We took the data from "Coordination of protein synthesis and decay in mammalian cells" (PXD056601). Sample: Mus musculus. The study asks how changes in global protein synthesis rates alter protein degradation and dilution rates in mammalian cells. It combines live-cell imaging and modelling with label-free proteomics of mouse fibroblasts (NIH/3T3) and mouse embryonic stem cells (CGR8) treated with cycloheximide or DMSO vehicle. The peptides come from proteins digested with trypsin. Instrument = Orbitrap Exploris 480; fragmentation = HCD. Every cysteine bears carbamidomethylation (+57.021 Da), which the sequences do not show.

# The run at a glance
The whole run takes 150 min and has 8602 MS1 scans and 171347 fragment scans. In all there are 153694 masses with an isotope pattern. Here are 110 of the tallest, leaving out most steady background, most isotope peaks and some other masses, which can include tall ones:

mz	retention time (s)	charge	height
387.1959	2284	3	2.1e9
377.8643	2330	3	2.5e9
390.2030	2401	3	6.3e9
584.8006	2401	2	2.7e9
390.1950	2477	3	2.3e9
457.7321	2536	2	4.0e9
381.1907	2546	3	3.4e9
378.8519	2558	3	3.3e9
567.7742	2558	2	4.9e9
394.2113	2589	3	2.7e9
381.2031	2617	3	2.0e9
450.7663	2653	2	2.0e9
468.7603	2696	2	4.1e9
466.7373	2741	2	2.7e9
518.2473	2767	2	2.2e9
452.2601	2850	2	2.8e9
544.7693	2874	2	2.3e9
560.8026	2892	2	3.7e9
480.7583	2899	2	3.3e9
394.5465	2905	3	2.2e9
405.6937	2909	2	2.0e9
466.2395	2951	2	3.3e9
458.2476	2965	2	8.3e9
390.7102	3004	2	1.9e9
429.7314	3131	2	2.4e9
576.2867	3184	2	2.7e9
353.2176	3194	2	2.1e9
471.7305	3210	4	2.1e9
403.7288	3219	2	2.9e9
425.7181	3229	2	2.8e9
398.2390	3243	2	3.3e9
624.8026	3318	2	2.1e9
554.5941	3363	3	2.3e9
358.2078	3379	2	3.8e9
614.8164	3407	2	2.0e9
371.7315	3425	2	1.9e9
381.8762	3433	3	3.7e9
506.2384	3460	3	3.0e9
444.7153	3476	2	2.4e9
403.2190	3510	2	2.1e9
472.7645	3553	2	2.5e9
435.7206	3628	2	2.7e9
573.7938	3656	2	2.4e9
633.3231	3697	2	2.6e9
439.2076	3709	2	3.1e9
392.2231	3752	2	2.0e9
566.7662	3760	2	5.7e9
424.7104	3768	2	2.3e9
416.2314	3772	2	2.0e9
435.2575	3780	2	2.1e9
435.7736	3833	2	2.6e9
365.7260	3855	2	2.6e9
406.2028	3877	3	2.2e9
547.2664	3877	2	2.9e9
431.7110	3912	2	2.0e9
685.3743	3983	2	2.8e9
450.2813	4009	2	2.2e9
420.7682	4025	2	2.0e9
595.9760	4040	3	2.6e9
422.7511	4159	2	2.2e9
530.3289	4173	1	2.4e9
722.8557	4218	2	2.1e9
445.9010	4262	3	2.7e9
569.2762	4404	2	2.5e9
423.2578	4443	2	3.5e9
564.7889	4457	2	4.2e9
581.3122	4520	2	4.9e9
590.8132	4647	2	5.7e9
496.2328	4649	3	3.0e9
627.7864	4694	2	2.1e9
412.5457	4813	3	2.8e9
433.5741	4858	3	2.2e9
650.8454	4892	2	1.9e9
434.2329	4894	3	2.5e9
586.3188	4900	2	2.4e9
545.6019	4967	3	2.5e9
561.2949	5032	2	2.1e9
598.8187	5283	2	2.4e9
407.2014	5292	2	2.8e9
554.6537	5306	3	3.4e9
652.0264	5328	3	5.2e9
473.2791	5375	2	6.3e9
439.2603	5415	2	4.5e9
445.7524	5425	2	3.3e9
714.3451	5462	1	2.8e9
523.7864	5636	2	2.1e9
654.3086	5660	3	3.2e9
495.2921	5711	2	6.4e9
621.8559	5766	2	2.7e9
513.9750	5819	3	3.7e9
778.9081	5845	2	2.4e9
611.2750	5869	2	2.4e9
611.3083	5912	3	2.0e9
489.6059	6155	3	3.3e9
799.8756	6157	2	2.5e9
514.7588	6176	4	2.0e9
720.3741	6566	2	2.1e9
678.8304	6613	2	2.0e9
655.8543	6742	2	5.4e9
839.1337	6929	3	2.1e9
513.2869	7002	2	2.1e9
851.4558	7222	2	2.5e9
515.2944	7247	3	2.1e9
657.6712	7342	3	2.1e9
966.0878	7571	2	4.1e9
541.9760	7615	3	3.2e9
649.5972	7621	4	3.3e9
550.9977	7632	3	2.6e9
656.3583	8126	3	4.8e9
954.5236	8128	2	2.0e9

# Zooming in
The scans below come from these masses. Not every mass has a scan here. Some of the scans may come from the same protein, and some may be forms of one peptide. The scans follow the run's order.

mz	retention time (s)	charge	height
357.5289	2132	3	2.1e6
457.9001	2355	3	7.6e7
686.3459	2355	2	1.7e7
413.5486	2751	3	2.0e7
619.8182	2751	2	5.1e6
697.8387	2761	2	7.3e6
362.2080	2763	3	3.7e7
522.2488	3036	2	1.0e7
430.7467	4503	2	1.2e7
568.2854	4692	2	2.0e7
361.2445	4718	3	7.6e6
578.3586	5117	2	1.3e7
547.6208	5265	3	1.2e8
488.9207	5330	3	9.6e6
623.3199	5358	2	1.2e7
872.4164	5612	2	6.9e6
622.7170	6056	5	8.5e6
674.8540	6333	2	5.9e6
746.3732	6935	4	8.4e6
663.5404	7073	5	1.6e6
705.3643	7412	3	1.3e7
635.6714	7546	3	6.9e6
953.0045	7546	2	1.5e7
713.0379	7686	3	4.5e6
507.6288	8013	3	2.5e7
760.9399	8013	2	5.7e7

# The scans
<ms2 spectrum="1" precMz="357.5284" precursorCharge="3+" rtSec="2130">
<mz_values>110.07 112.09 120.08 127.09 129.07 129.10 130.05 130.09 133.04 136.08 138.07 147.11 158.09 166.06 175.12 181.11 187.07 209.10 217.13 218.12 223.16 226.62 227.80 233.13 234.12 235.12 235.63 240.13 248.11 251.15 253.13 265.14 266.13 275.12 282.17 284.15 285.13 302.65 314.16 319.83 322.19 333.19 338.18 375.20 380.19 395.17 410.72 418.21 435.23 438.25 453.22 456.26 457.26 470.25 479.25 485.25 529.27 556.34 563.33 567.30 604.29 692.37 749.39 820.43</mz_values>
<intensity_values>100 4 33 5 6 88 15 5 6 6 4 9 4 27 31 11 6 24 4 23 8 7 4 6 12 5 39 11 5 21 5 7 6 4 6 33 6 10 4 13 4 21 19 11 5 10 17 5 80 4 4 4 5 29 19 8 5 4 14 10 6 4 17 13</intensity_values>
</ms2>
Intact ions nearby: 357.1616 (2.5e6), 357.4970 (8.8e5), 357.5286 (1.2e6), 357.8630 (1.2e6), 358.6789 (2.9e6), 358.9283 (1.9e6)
Suggested sequence: IHAGEKPYR
Estimated confidence: 99%
Runners-up: none
Assignments: 110.07 Imm-H, 435.23 y3, 175.12 y1, 470.25 y8-H2O(2+), 209.10 int. HA, 218.12 y3(2+), 251.15 b2, 479.25 y8(2+), 338.18 y2, 749.39 y6, 410.72 y7(2+), 563.33 y4, 319.83 y8(3+), 820.43 y7, 181.11 int. HA-CO, 375.20 y6(2+), 395.17 int. HAGE, 223.16 a2, 136.08 Imm-Y, 187.07 int. GE, 266.13 int. HAG, 282.17 y4(2+), 129.07 int. AG, 418.21 y3-NH3, 322.19 b3, 158.09 y1-NH3, 692.37 y5, 112.09 Imm-R-NH3

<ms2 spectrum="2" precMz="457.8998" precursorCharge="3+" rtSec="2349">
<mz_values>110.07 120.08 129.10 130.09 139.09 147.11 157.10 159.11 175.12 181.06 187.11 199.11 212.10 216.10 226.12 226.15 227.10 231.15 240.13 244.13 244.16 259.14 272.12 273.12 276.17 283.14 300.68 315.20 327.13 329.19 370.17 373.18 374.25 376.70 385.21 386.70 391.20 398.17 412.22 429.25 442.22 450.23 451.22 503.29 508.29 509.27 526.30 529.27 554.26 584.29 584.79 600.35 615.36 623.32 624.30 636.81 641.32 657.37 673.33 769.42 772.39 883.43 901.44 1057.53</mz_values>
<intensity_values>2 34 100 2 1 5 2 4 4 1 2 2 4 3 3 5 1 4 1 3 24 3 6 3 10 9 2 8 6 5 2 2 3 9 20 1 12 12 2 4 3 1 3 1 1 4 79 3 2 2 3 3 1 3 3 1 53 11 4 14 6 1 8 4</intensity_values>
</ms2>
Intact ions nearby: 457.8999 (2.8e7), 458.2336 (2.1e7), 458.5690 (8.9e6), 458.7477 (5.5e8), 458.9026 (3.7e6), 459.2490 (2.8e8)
Suggested sequence: VSQGVEDGPEAKR
Estimated confidence: 90%
Runners-up: none
Assignments: 657.37 y6, 901.44 y8, 772.39 y7, 329.19 y6(2+), 1057.53 y10, 175.12 y1, 159.11 a2, 584.79 y11-NH3(2+), 442.22 y8-H2O(2+), 600.35 y5, 374.25 y3, 529.27 y10(2+), 451.22 y8(2+), 584.29 y11-H2O(2+), 187.11 b2, 300.68 y5(2+), 503.29 y4, 636.81 y12(2+), 883.43 y8-H2O, 386.70 y7(2+)
Likely also present: FKDPNAPK, 2+, precursor 458.75. Ions: 147.11 y1, 244.16 y2, 276.17 b2, 315.20 y3, 391.20 b3, 429.25 y4, 526.30 y5, 641.32 y6, 673.33 b6, 769.42 y7

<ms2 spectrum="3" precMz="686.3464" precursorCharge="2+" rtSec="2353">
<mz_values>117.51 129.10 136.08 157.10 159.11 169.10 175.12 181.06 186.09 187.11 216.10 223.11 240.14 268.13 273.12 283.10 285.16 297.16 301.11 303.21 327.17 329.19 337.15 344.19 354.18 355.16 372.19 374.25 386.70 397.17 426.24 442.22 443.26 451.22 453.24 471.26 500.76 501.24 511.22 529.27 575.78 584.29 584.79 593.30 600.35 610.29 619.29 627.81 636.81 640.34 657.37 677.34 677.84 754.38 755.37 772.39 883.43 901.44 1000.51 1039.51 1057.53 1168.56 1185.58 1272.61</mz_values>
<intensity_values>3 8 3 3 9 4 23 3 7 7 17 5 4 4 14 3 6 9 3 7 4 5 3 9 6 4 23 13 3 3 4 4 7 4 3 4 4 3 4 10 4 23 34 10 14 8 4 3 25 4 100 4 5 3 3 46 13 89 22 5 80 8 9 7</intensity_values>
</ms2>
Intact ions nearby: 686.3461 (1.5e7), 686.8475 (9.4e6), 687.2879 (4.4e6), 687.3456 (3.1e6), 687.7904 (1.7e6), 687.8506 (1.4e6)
Same neutral mass as scan 2, in a different charge state and at about the same time. Recurring here: that scan's y6(2+), y7, y7(2+), y8, y8(2+), y10, y10(2+) and y12(2+).
Suggested sequence: VSQGVEDGPEAKR
Estimated confidence: 99%
Runners-up: none
Assignments: 657.37 y6, 901.44 y8, 1057.53 y10, 772.39 y7, 584.79 y11-NH3(2+), 636.81 y12(2+), 372.19 b4, 175.12 y1, 584.29 y11-H2O(2+), 1000.51 y9, 216.10 int. SQ, 600.35 y5, 273.12 int. SQG, 374.25 y3, 883.43 y8-H2O, 529.27 y10(2+), 593.30 y11(2+), 159.11 a2, 297.16 b3-H2O, 344.19 a4, 1185.58 y11, 129.10 int. GV-CO, 1168.56 y11-NH3, 187.11 b2, 443.26 a5, 186.09 int. QG, 303.21 y2, 1272.61 y12, 285.16 int. QGV, 354.18 b4-H2O, 677.84 prec-H2O(2+) 13C, 1039.51 y10-H2O, 329.19 y6(2+), 355.16 b4-NH3, 451.22 y8(2+), 677.34 prec-H2O(2+), 471.26 b5, 640.34 y6-NH3, 169.10 b2-H2O, 442.22 y8-H2O(2+), 426.24 int. PEAK, 500.76 y9(2+), 755.37 y7-NH3, 627.81 y12-H2O(2+), 157.10 int. GV, 453.24 b5-H2O, 754.38 y7-H2O, 386.70 y7(2+)

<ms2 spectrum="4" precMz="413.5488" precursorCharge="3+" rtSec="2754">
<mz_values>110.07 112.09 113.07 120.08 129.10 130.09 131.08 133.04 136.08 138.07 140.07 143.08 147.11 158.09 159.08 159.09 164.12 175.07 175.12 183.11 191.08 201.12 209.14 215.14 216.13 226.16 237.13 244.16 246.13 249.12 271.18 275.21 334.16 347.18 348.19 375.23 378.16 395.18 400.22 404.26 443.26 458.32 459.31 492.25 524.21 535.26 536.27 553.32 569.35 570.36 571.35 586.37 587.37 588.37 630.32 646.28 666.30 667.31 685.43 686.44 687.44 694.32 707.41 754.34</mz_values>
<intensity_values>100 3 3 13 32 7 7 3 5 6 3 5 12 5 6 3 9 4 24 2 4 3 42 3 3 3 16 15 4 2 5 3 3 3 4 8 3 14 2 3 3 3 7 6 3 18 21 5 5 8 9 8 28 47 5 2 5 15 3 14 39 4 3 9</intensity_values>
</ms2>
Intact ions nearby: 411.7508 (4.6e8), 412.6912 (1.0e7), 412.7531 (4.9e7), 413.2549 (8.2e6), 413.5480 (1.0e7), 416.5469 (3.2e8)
Suggested sequence: LDSSETTMVKK
Estimated confidence: 90%
Runners-up: none
Assignments: 129.10 y1-H2O, 147.11 y1, 130.09 y1-NH3, 275.21 y2, 201.12 a2, 707.41 y6

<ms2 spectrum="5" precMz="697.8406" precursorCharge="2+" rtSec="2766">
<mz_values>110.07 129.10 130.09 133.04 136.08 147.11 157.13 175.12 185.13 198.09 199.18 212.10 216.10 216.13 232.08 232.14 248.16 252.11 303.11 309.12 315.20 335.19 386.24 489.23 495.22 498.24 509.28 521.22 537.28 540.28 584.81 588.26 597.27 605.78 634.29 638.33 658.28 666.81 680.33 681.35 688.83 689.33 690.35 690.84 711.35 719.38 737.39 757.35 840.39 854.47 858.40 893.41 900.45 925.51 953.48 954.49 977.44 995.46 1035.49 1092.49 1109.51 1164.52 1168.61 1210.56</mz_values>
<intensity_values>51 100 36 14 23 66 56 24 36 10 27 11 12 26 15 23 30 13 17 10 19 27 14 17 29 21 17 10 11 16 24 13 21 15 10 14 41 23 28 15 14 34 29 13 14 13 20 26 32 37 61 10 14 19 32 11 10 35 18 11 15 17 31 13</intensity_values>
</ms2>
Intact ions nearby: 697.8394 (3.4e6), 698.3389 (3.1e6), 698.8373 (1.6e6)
Suggested sequence: ALTNHTVYCSTK
Estimated confidence: 99%
Runners-up: none
Assignments: 129.10 y1-H2O, 147.11 y1, 858.40 y7, 157.13 a2, 110.07 Imm-H, 658.28 y5, 185.13 b2, 130.09 y1-NH3, 995.46 y8, 689.33 prec-NH3(2+), 840.39 y7-H2O, 248.16 y2, 495.22 y4, 335.19 y3, 757.35 y6, 136.08 Imm-Y, 498.24 y8(2+), 737.39 b7, 489.23 y8-H2O(2+), 509.28 a5, 1109.51 y9, 605.78 y10(2+), 133.04 Imm-C(cam), 688.83 prec-H2O(2+), 900.45 b8, 638.33 b6, 1210.56 y10, 252.11 int. NH, 719.38 b7-H2O, 216.10 int. TN, 537.28 b5, 977.44 y8-H2O, 198.09 int. TN-H2O

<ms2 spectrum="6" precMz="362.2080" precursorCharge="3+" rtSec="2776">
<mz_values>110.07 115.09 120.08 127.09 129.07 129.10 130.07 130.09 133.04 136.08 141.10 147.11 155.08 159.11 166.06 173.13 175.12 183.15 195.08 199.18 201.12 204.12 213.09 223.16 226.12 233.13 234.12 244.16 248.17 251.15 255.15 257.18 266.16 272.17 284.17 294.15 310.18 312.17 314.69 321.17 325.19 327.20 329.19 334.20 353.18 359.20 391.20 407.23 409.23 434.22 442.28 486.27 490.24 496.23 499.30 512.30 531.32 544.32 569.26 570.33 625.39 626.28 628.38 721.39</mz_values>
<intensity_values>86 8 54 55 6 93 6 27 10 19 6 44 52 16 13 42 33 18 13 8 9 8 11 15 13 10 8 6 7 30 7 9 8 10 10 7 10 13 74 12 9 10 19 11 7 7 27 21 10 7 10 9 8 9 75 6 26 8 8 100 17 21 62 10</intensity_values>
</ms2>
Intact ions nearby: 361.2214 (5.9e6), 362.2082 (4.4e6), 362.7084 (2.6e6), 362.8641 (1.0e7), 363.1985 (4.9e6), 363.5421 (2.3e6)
Suggested sequence: IHLGEKPYK
Estimated confidence: 60%
Runners-up: IHIGEKPYK - 20%; LHIGEKPYK - 20%
The I/L forms fit the peaks equally well.
Assignments (best match): 129.10 y1-H2O, 110.07 Imm-H, 147.11 y1, 251.15 b2, 130.09 y1-NH3, 407.23 y3, 136.08 Imm-Y, 223.16 a2, 409.23 y7-NH3(2+), 310.18 y2, 721.39 y6, 486.27 y8(2+), 204.12 y3(2+)
Likely also present: GPAGLGPR, 2+, precursor 362.71. Ions: 155.08 b2, 175.12 y1, 226.12 b3, 272.17 y2, 329.19 y3, 442.28 y4, 499.30 y5, 570.33 y6

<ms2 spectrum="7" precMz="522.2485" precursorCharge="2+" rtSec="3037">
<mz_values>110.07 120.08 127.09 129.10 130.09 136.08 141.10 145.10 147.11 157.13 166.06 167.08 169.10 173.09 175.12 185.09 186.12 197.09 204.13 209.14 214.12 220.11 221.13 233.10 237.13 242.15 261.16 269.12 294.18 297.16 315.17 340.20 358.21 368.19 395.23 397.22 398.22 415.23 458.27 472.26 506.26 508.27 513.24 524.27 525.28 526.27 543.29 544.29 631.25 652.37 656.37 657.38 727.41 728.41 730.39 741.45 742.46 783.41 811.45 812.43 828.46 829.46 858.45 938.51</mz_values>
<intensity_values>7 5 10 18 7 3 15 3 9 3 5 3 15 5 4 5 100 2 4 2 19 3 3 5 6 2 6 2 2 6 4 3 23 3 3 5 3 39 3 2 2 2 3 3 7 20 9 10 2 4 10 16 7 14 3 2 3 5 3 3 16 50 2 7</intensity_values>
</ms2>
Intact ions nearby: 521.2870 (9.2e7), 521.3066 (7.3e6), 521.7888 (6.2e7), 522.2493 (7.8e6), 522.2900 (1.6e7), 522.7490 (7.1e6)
Suggested sequence: EMMKETFK
Estimated confidence: 90%
Runners-up: none
Assignments: 129.10 y1-H2O, 147.11 y1, 130.09 y1-NH3, 120.08 Imm-F, 233.10 a2, 783.41 y6, 652.37 y5, 524.27 y4, 513.24 prec-H2O(2+), 395.23 y3, 506.26 y4-H2O, 294.18 y2, 631.25 b5-H2O
Likely also present: NVTAIQGPGGK, 2+, precursor 521.29. Ions: 204.13 y2, 214.12 b2, 261.16 y3, 315.17 b3, 358.21 y4, 415.23 y5, 543.29 y6, 656.37 y7, 727.41 y8, 828.46 y9

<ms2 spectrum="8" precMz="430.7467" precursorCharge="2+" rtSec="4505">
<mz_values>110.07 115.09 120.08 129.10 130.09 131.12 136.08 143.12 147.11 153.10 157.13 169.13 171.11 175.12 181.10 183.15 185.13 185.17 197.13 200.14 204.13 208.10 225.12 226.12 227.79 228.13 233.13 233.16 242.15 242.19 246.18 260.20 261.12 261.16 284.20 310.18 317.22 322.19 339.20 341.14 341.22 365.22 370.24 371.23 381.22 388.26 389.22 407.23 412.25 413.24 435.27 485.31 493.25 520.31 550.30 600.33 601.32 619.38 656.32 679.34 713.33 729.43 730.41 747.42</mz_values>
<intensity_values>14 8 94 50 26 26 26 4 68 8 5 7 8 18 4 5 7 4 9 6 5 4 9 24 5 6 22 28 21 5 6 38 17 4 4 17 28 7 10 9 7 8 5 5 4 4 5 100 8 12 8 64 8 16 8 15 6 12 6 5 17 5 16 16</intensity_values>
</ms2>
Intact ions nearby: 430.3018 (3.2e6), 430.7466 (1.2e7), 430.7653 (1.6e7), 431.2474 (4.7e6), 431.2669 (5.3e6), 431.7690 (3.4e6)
Suggested sequence: LFDPQLK
Estimated confidence: 95%
Runners-up: none
Assignments: 120.08 Imm-F, 147.11 y1, 485.31 y4, 129.10 y1-H2O, 260.20 y2, 233.16 a2, 130.09 y1-NH3, 600.33 y5, 339.20 int. PQL, 341.14 int. DPQ, 370.24 y3-H2O, 242.19 y2-H2O, 371.23 y3-NH3, 261.16 b2, 388.26 y3

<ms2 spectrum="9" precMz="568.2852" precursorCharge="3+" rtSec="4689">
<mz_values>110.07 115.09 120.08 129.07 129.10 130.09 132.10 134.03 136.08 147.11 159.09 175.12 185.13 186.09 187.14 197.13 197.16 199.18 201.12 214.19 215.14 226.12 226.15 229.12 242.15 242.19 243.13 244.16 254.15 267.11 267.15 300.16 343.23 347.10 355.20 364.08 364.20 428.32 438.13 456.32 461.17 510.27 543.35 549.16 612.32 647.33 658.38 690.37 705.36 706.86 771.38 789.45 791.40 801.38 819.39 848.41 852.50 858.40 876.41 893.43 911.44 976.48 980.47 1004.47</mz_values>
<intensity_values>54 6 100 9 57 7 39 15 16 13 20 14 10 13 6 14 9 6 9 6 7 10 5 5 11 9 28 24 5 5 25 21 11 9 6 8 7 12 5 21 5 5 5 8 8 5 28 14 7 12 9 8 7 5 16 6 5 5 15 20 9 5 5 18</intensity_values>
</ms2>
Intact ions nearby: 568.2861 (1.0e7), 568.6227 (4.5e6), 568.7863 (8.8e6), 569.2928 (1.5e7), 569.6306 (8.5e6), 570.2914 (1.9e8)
Suggested sequence: unknown

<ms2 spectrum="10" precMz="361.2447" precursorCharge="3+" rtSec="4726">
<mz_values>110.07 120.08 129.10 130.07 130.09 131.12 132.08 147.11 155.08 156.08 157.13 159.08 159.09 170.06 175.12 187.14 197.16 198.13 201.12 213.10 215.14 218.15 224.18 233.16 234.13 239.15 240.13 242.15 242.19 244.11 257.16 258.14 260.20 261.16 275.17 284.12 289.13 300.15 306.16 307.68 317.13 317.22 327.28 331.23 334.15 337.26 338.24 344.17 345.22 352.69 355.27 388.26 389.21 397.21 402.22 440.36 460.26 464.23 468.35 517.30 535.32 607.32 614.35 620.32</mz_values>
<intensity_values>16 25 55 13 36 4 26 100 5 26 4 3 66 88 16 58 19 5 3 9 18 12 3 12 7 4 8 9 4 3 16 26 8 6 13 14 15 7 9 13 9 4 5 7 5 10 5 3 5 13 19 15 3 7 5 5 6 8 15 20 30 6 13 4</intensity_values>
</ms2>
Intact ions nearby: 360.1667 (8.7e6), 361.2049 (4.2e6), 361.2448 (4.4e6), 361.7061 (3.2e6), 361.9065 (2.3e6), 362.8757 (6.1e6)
Suggested sequence: none found

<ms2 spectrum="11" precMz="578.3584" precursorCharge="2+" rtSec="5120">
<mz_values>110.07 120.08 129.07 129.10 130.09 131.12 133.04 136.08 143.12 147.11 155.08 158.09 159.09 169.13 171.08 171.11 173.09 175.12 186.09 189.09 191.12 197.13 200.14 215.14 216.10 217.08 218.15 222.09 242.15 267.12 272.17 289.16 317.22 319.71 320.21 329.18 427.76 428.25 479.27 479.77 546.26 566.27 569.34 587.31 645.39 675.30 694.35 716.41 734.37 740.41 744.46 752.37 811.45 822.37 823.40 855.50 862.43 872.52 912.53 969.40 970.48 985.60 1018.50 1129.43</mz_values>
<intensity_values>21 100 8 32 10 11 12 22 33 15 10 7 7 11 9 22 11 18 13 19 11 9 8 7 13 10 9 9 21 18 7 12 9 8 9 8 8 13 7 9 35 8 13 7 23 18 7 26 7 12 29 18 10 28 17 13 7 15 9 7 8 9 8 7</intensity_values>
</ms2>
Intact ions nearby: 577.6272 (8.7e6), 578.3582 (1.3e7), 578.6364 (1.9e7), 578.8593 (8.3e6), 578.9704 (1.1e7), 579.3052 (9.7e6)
Suggested sequence: AVIQVSQIVAK
Estimated confidence: 98%
Runners-up: none
Assignments: 143.12 a2, 129.10 y1-H2O, 744.46 y7, 645.39 y6, 171.11 b2, 872.52 y8, 147.11 y1, 428.25 y8-NH3(2+), 130.09 y1-NH3, 317.22 y3, 985.60 y9, 218.15 y2, 329.18 int. SQI, 427.76 y8-H2O(2+), 200.14 y2-H2O
Likely also present: KIQQAFPVFEGAEGGR, 3+, precursor 578.64. Ions: 175.12 y1, 289.16 y3, 546.26 y6, 569.34 b5, 675.30 y7, 716.41 b6, 822.37 y8, 912.53 b8

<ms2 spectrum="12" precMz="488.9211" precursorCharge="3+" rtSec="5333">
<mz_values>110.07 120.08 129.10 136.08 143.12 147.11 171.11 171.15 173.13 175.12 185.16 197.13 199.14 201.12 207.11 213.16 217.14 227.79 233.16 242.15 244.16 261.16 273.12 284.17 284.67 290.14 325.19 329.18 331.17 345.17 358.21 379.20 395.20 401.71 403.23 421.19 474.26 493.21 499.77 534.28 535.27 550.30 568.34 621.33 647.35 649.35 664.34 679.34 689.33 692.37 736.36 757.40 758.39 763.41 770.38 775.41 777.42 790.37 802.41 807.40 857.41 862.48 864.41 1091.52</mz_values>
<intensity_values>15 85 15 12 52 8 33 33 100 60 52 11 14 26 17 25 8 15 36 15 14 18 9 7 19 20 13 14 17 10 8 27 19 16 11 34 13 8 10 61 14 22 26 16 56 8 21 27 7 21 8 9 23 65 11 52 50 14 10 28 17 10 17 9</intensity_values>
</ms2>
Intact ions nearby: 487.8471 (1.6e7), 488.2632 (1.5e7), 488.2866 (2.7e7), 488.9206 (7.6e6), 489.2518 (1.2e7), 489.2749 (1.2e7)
Suggested sequence: LFLSFSGSDVQHK
Estimated confidence: 90%
Runners-up: none
Assignments: 120.08 Imm-F, 233.16 a2, 395.20 y3-NH3, 261.16 b2, 857.41 y8, 110.07 Imm-H, 129.10 y1-H2O, 770.38 y7, 1091.52 y10, 147.11 y1, 284.17 y2
Likely also present: SLQLLMDR, 2+, precursor 488.27. Ions: 175.12 y1, 201.12 b2, 290.14 y2, 329.18 b3, 421.19 y3, 647.35 y5, 775.41 y6

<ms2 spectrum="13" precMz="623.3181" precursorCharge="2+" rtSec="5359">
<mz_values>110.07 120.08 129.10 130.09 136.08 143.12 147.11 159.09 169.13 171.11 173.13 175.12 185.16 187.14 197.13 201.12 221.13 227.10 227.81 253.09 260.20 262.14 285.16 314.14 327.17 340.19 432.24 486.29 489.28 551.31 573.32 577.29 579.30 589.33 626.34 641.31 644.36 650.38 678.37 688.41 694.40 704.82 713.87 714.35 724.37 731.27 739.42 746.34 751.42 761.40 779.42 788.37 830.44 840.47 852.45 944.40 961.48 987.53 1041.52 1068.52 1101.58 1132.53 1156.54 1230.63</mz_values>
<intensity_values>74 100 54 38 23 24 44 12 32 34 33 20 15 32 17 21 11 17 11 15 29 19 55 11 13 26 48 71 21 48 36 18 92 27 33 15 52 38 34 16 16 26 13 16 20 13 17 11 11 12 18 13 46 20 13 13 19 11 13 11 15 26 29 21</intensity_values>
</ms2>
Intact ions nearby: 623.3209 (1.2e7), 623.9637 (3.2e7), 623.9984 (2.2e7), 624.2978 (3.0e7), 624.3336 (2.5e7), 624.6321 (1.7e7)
Suggested sequence: IGNMWASPELK
Estimated confidence: 99%
Runners-up: none
Assignments: 486.29 y4, 285.16 b3, 129.10 y1-H2O, 644.36 y6, 830.44 y7, 147.11 y1, 130.09 y1-NH3, 573.32 y5, 171.11 b2, 260.20 y2, 1132.53 y10, 143.12 a2, 961.48 y8, 159.09 Imm-W, 314.14 int. SPE
Likely also present: VASSVPVENFTIHGGLSR, 3+, precursor 624.00. Ions: 175.12 y1, 489.28 y5, 626.34 y6, 739.42 y7, 840.47 y8, 987.53 y9, 1101.58 y10, 1230.63 y11

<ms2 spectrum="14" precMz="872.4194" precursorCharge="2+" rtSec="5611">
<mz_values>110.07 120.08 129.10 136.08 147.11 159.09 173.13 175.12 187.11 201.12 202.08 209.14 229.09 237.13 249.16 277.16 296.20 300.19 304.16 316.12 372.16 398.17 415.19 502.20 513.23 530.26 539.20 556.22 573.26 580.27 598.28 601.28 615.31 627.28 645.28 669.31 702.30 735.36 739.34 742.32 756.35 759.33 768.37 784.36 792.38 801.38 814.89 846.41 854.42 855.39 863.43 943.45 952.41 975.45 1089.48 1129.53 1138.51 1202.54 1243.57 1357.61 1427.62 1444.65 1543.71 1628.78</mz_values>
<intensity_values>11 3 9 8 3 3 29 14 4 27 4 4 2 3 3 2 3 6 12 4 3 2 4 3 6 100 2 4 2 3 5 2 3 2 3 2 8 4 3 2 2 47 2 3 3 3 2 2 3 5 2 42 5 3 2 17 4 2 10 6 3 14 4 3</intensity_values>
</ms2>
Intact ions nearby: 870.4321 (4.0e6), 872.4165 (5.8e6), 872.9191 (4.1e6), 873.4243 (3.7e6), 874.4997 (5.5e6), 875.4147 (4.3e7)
Suggested sequence: SIVSNNWALGGDPEER
Estimated confidence: 99%
Runners-up: none
Assignments: 530.26 y4, 759.33 y7, 943.45 y9, 173.13 a2, 201.12 b2, 1129.53 y10, 1444.65 y13, 175.12 y1, 304.16 y2, 1243.57 y11, 702.30 y6, 1357.61 y12, 300.19 b3, 513.23 y4-NH3, 855.39 b8-NH3, 598.28 b6-NH3, 187.11 int. VS, 202.08 int. SN, 415.19 y3-H2O, 316.12 int. SNN, 1543.71 y14, 854.42 b8-H2O, 502.20 int. SNNW, 645.28 y5, 1427.62 y13-NH3, 615.31 b6, 159.09 Imm-W, 784.36 b7-NH3, 801.38 b7, 372.16 int. NWA, 229.09 int. NN

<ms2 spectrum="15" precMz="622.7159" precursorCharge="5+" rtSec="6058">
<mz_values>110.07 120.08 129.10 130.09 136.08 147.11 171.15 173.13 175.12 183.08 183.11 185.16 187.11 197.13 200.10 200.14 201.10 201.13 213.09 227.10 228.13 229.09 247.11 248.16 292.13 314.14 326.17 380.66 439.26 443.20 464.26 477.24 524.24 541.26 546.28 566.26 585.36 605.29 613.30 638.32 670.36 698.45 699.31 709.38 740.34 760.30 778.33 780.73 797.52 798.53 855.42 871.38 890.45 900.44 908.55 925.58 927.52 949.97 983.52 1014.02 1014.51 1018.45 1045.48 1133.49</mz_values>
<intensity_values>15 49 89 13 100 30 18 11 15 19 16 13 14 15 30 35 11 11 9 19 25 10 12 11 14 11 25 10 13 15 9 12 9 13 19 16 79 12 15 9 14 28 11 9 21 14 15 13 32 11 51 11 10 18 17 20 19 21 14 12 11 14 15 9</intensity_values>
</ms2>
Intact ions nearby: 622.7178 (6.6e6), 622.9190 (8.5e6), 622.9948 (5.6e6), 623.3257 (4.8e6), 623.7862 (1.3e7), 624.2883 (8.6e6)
Suggested sequence: AQNLNPMVDVKVDTEDVEKKPESFFTK via the M+1 peak
Estimated confidence: 98%
Runners-up: none
Assignments: 129.10 y1-H2O, 855.42 y7, 120.08 Imm-F, 147.11 y1, 200.10 b2, 949.97 y16(2+), 183.08 b2-NH3, 900.44 y15(2+), 443.20 int. PMVD, 983.52 y8, 670.36 y11(2+), 130.09 y1-NH3, 780.73 y20(3+), 1014.02 y17(2+), 248.16 y2, 314.14 int. PES, 638.32 b6, 524.24 b5-NH3, 709.38 y18(3+)

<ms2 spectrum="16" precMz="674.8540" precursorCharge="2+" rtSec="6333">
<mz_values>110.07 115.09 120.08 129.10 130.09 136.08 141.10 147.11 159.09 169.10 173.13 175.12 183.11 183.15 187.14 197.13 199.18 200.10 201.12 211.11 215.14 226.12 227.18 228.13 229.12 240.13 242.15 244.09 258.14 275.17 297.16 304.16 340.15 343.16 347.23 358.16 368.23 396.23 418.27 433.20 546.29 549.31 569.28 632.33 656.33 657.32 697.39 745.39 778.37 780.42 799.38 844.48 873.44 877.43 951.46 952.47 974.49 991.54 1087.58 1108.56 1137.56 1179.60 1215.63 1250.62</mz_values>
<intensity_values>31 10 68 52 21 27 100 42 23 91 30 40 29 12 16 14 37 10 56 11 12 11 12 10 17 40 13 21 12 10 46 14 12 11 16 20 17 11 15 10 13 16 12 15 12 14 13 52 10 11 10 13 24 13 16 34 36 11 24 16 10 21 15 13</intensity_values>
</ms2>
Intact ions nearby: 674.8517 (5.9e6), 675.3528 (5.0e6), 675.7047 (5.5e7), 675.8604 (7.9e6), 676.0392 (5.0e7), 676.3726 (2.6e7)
Suggested sequence: EVEFVLDEIQK
Estimated confidence: 99%
Runners-up: none
Assignments: 120.08 Imm-F, 201.12 a2, 745.39 y6, 129.10 y1-H2O, 147.11 y1, 130.09 y1-NH3, 358.16 b3, 229.12 b2, 632.33 y5, 844.48 y7, 340.15 b3-H2O, 258.14 y2-NH3, 211.11 b2-H2O, 991.54 y8, 275.17 y2
Likely also present: IIGAVDQIQLTQAQLEER, 3+, precursor 675.70. Ions: 175.12 y1, 227.18 b2, 304.16 y2, 433.20 y3, 546.29 y4, 697.39 b7, 873.44 y7, 974.49 y8, 1087.58 y9, 1215.63 y10

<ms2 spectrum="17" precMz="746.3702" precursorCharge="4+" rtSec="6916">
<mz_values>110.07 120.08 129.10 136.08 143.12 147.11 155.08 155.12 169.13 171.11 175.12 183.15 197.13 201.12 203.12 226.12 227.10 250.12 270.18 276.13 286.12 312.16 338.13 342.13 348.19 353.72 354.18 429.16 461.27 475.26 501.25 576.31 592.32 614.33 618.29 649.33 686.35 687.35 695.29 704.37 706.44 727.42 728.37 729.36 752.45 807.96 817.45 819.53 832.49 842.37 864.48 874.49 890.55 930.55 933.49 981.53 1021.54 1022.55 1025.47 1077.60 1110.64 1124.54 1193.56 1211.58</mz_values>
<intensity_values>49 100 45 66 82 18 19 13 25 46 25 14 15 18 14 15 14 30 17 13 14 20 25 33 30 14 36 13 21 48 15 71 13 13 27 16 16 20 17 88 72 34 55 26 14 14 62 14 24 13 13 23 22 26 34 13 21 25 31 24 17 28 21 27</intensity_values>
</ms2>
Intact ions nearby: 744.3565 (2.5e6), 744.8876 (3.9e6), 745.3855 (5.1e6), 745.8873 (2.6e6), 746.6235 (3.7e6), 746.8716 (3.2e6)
Suggested sequence: GLTMLDHEQVSPEDPGAQFLIQTGSVGR
Estimated confidence: 90%
Runners-up: none
Assignments: 120.08 Imm-F, 704.37 y7, 143.12 a2, 576.31 y6, 817.45 y8, 110.07 Imm-H, 475.26 y5, 171.11 b2, 354.18 int. PGAQ, 342.13 int. PED, 1025.47 b9, 1124.54 b10, 1211.58 b11, 175.12 y1, 1077.60 y10, 1193.56 b11-H2O, 687.35 y7-NH3, 155.08 int. PG, 686.35 y7-H2O, 226.12 int. PGA, 501.25 int. PGAQF, 227.10 int. PE, 614.33 int. PGAQFL, 429.16 int. SPED, 276.13 int. QF

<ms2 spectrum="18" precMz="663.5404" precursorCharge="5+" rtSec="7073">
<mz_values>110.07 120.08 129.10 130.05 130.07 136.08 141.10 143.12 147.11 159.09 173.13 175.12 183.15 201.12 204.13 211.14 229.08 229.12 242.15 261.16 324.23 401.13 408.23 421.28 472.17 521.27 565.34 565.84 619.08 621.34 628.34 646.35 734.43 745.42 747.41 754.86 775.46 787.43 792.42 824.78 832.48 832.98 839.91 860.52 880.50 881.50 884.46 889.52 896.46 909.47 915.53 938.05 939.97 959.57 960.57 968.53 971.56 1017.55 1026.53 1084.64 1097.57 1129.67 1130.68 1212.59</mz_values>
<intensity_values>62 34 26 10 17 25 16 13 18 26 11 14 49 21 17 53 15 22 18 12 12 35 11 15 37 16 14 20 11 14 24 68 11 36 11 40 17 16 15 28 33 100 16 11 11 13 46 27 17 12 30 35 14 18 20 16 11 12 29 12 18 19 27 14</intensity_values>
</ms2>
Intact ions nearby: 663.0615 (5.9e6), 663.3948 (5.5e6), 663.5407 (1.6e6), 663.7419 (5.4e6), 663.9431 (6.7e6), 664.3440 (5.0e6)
Suggested sequence: (+42.01)-GEGDAIWAPPILPHSTLGTLSHHPELHFGGK
Estimated confidence: 90%
Runners-up: none
Assignments: 110.07 Imm-H, 884.46 y8, 472.17 b5, 401.13 b4, 120.08 Imm-F, 1026.53 y19(2+), 824.78 y23(3+), 159.09 Imm-W, 129.10 y1-H2O, 147.11 y1, 204.13 y2, 792.42 y22(3+), 229.08 b2, 909.47 y17(2+), 261.16 y3, 408.23 y4
Likely also present: LPIPRPGEVLGLVGTNGIGK, 3+, precursor 663.06. Ions: 211.14 b2, 324.23 b3, 421.28 b4, 646.35 y7, 745.42 y8, 915.53 y10, 959.57 b9, 1129.67 b11

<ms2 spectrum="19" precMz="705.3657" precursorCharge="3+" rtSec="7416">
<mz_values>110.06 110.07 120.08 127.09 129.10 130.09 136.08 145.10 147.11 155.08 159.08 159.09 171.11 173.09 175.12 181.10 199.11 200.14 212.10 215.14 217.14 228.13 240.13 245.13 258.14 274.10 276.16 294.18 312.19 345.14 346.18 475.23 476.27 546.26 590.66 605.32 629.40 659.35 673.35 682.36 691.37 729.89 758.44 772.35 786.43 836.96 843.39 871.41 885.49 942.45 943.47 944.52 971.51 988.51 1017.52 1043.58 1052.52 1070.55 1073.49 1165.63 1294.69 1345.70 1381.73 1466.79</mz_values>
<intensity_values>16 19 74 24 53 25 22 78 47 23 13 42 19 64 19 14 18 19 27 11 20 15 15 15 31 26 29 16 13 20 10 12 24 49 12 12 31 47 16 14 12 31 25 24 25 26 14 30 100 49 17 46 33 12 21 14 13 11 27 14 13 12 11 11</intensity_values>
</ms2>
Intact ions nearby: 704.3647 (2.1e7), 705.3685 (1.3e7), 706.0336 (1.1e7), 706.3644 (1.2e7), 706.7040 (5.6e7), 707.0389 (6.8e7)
Suggested sequence: ATGDPTLLELGRDAVESIEK
Estimated confidence: 90%
Runners-up: none
Assignments: 885.49 y16(2+), 145.10 a2, 173.09 b2, 129.10 y1-H2O, 147.11 y1, 971.51 y18(2+), 729.89 y13(2+), 258.14 y2-H2O, 276.16 y2, 212.10 b3-H2O, 274.10 int. TGD, 836.96 y15(2+), 786.43 y14(2+), 130.09 y1-NH3, 476.27 y4, 155.08 b2-H2O, 345.14 b4, 673.35 y12(2+), 294.18 int. PTL-H2O, 312.19 int. PTL, 1345.70 y12, 605.32 y5
Likely also present: YMHSGPVVAMVWEGLNVVK, 3+, precursor 706.03. Ions: 629.40 y6, 758.44 y7, 871.41 b8, 942.45 b9, 944.52 y8, 1043.58 y9, 1073.49 b10

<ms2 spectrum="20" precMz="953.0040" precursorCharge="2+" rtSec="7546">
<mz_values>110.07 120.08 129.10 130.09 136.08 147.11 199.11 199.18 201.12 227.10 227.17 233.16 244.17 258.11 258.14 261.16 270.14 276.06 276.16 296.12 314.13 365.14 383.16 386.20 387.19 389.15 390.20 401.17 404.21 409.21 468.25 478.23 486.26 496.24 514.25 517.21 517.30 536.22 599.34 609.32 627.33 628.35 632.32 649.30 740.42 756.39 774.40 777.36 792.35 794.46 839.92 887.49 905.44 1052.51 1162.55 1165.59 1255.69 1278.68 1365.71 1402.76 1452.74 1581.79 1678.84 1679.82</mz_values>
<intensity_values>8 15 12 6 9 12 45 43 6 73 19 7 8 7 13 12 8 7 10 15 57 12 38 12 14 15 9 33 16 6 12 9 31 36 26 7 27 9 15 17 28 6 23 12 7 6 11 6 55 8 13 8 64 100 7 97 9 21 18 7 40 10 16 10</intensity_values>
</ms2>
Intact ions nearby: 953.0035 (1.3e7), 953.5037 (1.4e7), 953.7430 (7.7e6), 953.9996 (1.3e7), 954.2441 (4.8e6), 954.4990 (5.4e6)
Suggested sequence: ILPESSILFLCDLQEK
Estimated confidence: 99%
Runners-up: none
Assignments: 1052.51 y8, 1165.59 y9, 227.10 int. PE, 905.44 y7, 314.13 int. PES, 792.35 y6, 199.11 int. PE-CO, 199.18 a2, 1452.74 y12, 401.17 int. PESS, 627.33 b6, 517.30 y4, 514.25 int. PESSI, 632.32 y5, 1278.68 y10, 227.17 b2, 1365.71 y11, 609.32 b6-H2O, 404.21 y3, 1678.84 y14, 599.34 a6, 120.08 Imm-F, 389.15 int. LCD, 296.12 int. PES-H2O, 387.19 y3-NH3, 839.92 y14(2+), 258.14 y2-H2O, 386.20 y3-H2O, 147.11 y1, 129.10 y1-H2O, 261.16 int. LF, 276.16 y2, 1581.79 y13, 536.22 int. FLCD, 276.06 int. CD, 517.21 int. CDLQ, 233.16 int. LF-CO, 740.42 b7, 258.11 int. QE, 201.12 int. SI, 130.09 y1-NH3

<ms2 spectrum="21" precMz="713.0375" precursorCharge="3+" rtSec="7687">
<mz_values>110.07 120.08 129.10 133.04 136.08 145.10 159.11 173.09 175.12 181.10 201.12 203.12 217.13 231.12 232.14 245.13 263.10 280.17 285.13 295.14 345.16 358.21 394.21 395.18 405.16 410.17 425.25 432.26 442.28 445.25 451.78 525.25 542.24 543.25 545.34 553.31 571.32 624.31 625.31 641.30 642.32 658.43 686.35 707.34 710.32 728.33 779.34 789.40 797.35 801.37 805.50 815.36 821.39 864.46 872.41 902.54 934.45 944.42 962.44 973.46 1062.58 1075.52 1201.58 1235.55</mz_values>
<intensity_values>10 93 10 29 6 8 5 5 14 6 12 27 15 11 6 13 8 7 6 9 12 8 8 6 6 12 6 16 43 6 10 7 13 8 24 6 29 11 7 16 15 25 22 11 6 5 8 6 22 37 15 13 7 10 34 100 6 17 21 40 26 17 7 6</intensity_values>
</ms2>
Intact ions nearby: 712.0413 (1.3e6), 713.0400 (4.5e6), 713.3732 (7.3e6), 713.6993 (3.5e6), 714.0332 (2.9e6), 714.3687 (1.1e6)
Suggested sequence: HFQEVSSFLCPFLLSVAR
Estimated confidence: 99%
Runners-up: none
Assignments: 902.54 y8, 120.08 Imm-F, 133.04 Imm-C(cam), 1062.58 y9, 658.43 y6, 545.34 y5, 797.35 b7-H2O, 962.44 b8, 944.42 b8-H2O, 1075.52 b9, 432.26 y4, 641.30 b5, 805.50 y7, 217.13 int. PF-CO, 175.12 y1, 815.36 b7, 542.24 b4, 245.13 int. PF, 201.12 int. LS, 110.07 Imm-H, 451.78 y8(2+), 358.21 int. PFL, 1235.55 b10, 934.45 a8, 395.18 b3-H2O, 285.13 b2, 405.16 int. CPF, 710.32 b6-H2O, 728.33 b6
Likely also present: MVNPTVFFDITADDEPLGR, 3+, precursor 713.01. Ions: 231.12 b2, 232.14 y2, 345.16 b3, 442.28 y4, 571.32 y5, 686.35 y6, 789.40 b7, 801.37 y7, 872.41 y8, 973.46 y9

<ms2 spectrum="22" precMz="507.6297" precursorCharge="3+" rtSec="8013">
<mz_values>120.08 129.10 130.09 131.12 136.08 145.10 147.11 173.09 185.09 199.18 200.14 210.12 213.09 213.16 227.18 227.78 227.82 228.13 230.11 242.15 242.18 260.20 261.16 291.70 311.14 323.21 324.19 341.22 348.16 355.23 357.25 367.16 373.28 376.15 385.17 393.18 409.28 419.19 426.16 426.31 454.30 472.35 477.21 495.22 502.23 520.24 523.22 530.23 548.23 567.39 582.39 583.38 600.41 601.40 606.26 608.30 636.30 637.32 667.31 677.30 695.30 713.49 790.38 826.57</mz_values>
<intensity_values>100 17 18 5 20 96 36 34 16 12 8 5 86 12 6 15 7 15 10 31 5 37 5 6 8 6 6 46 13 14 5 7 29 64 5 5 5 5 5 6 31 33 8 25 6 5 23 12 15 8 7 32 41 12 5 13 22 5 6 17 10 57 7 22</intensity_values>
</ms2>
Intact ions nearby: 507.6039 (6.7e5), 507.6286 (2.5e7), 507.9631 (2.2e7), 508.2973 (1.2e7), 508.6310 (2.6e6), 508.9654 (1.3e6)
Suggested sequence: TAPDYFLLQVLLK
Estimated confidence: 99%
Runners-up: none
Assignments: 120.08 Imm-F, 145.10 a2, 213.09 int. PD, 376.15 int. PDY, 713.49 y6, 341.22 int. LQV, 600.41 y5, 260.20 y2, 147.11 y1, 173.09 b2, 472.35 y4, 583.38 y5-NH3, 242.15 a3, 454.30 int. LLQV, 373.28 y3, 523.22 int. PDYF, 636.30 int. PDYFL, 826.57 y7, 136.08 Imm-Y, 130.09 y1-NH3, 129.10 y1-H2O, 677.30 b6-H2O, 185.09 int. PD-CO, 548.23 b5, 228.13 int. QV, 355.23 int. LLQ, 530.23 b5-H2O, 199.18 int. LL-CO, 213.16 int. VL, 695.30 b6, 200.14 int. QV-CO, 311.14 int. YF, 790.38 b7-H2O, 367.16 b4-H2O, 667.31 a6, 227.18 int. LL, 426.16 int. DYF, 261.16 int. FL, 520.24 a5, 357.25 y6(2+), 385.17 b4

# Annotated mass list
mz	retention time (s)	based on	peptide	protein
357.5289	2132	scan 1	IHAGEKPYR	a variant or close relative of Zfp62
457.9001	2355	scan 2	VSQGVEDGPEAKR	Sae1
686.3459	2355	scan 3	VSQGVEDGPEAKR	Sae1
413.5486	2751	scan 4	LDSSETTMVKK	Sae1
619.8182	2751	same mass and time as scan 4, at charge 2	LDSSETTMVKK	Sae1
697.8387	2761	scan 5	ALTNHTVYCSTK	Dcxr
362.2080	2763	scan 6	IHLGEKPYK (I or L uncertain)	Zfp62 (or a close relative)
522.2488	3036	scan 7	EMMKETFK	Dcakd
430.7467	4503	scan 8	LFDPQLK	Sec16a
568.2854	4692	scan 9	unassigned	-
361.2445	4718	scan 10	unassigned	-
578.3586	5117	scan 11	AVIQVSQIVAK	Dcxr
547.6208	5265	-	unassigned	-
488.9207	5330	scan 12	LFLSFSGSDVQHK	Snx8
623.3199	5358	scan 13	IGNMWASPELK	Sec16a
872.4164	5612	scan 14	SIVSNNWALGGDPEER	Sec16a
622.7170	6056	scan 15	AQNLNPMVDVKVDTEDVEKKPESFFTK via the M+1 peak	Sae1
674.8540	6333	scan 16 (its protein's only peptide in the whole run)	EVEFVLDEIQK	Atrnl1 (rests on one peptide)
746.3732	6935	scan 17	GLTMLDHEQVSPEDPGAQFLIQTGSVGR	Sae1
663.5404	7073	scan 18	(+42.01)-GEGDAIWAPPILPHSTLGTLSHHPELHFGGK	Pcbp3
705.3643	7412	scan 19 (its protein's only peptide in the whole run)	ATGDPTLLELGRDAVESIEK	Edem2 (rests on one peptide)
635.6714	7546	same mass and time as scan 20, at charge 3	ILPESSILFLCDLQEK	Isoc2a
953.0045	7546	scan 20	ILPESSILFLCDLQEK	Isoc2a
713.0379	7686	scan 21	HFQEVSSFLCPFLLSVAR	Rpl7l1
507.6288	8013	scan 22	TAPDYFLLQVLLK	Sae1
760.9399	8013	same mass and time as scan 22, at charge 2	TAPDYFLLQVLLK	Sae1

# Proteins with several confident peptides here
- Scans 1 and 6: 2 peptides of Zinc finger protein 62 (Zfp62, Q8C827) or of its close relatives.
- Scans 2, 3, 4, 15, 17 and 22: 5 peptides of SUMO-activating enzyme subunit 1 (Sae1, Q9R1T2). These scans cover residues 66-93, 103-129, 188-200, 203-213 and 240-252 of its 350 residues.
- Scans 5 and 11: 2 peptides of L-xylulose reductase (Dcxr, Q91X52). These scans cover residues 110-120 and 142-153 of its 244 residues.
- Scans 8, 13 and 14: 3 peptides of Protein transport protein Sec16A (Sec16a, E9QAT4). These scans cover residues 305-315, 891-906 and 1872-1878 of its 2357 residues.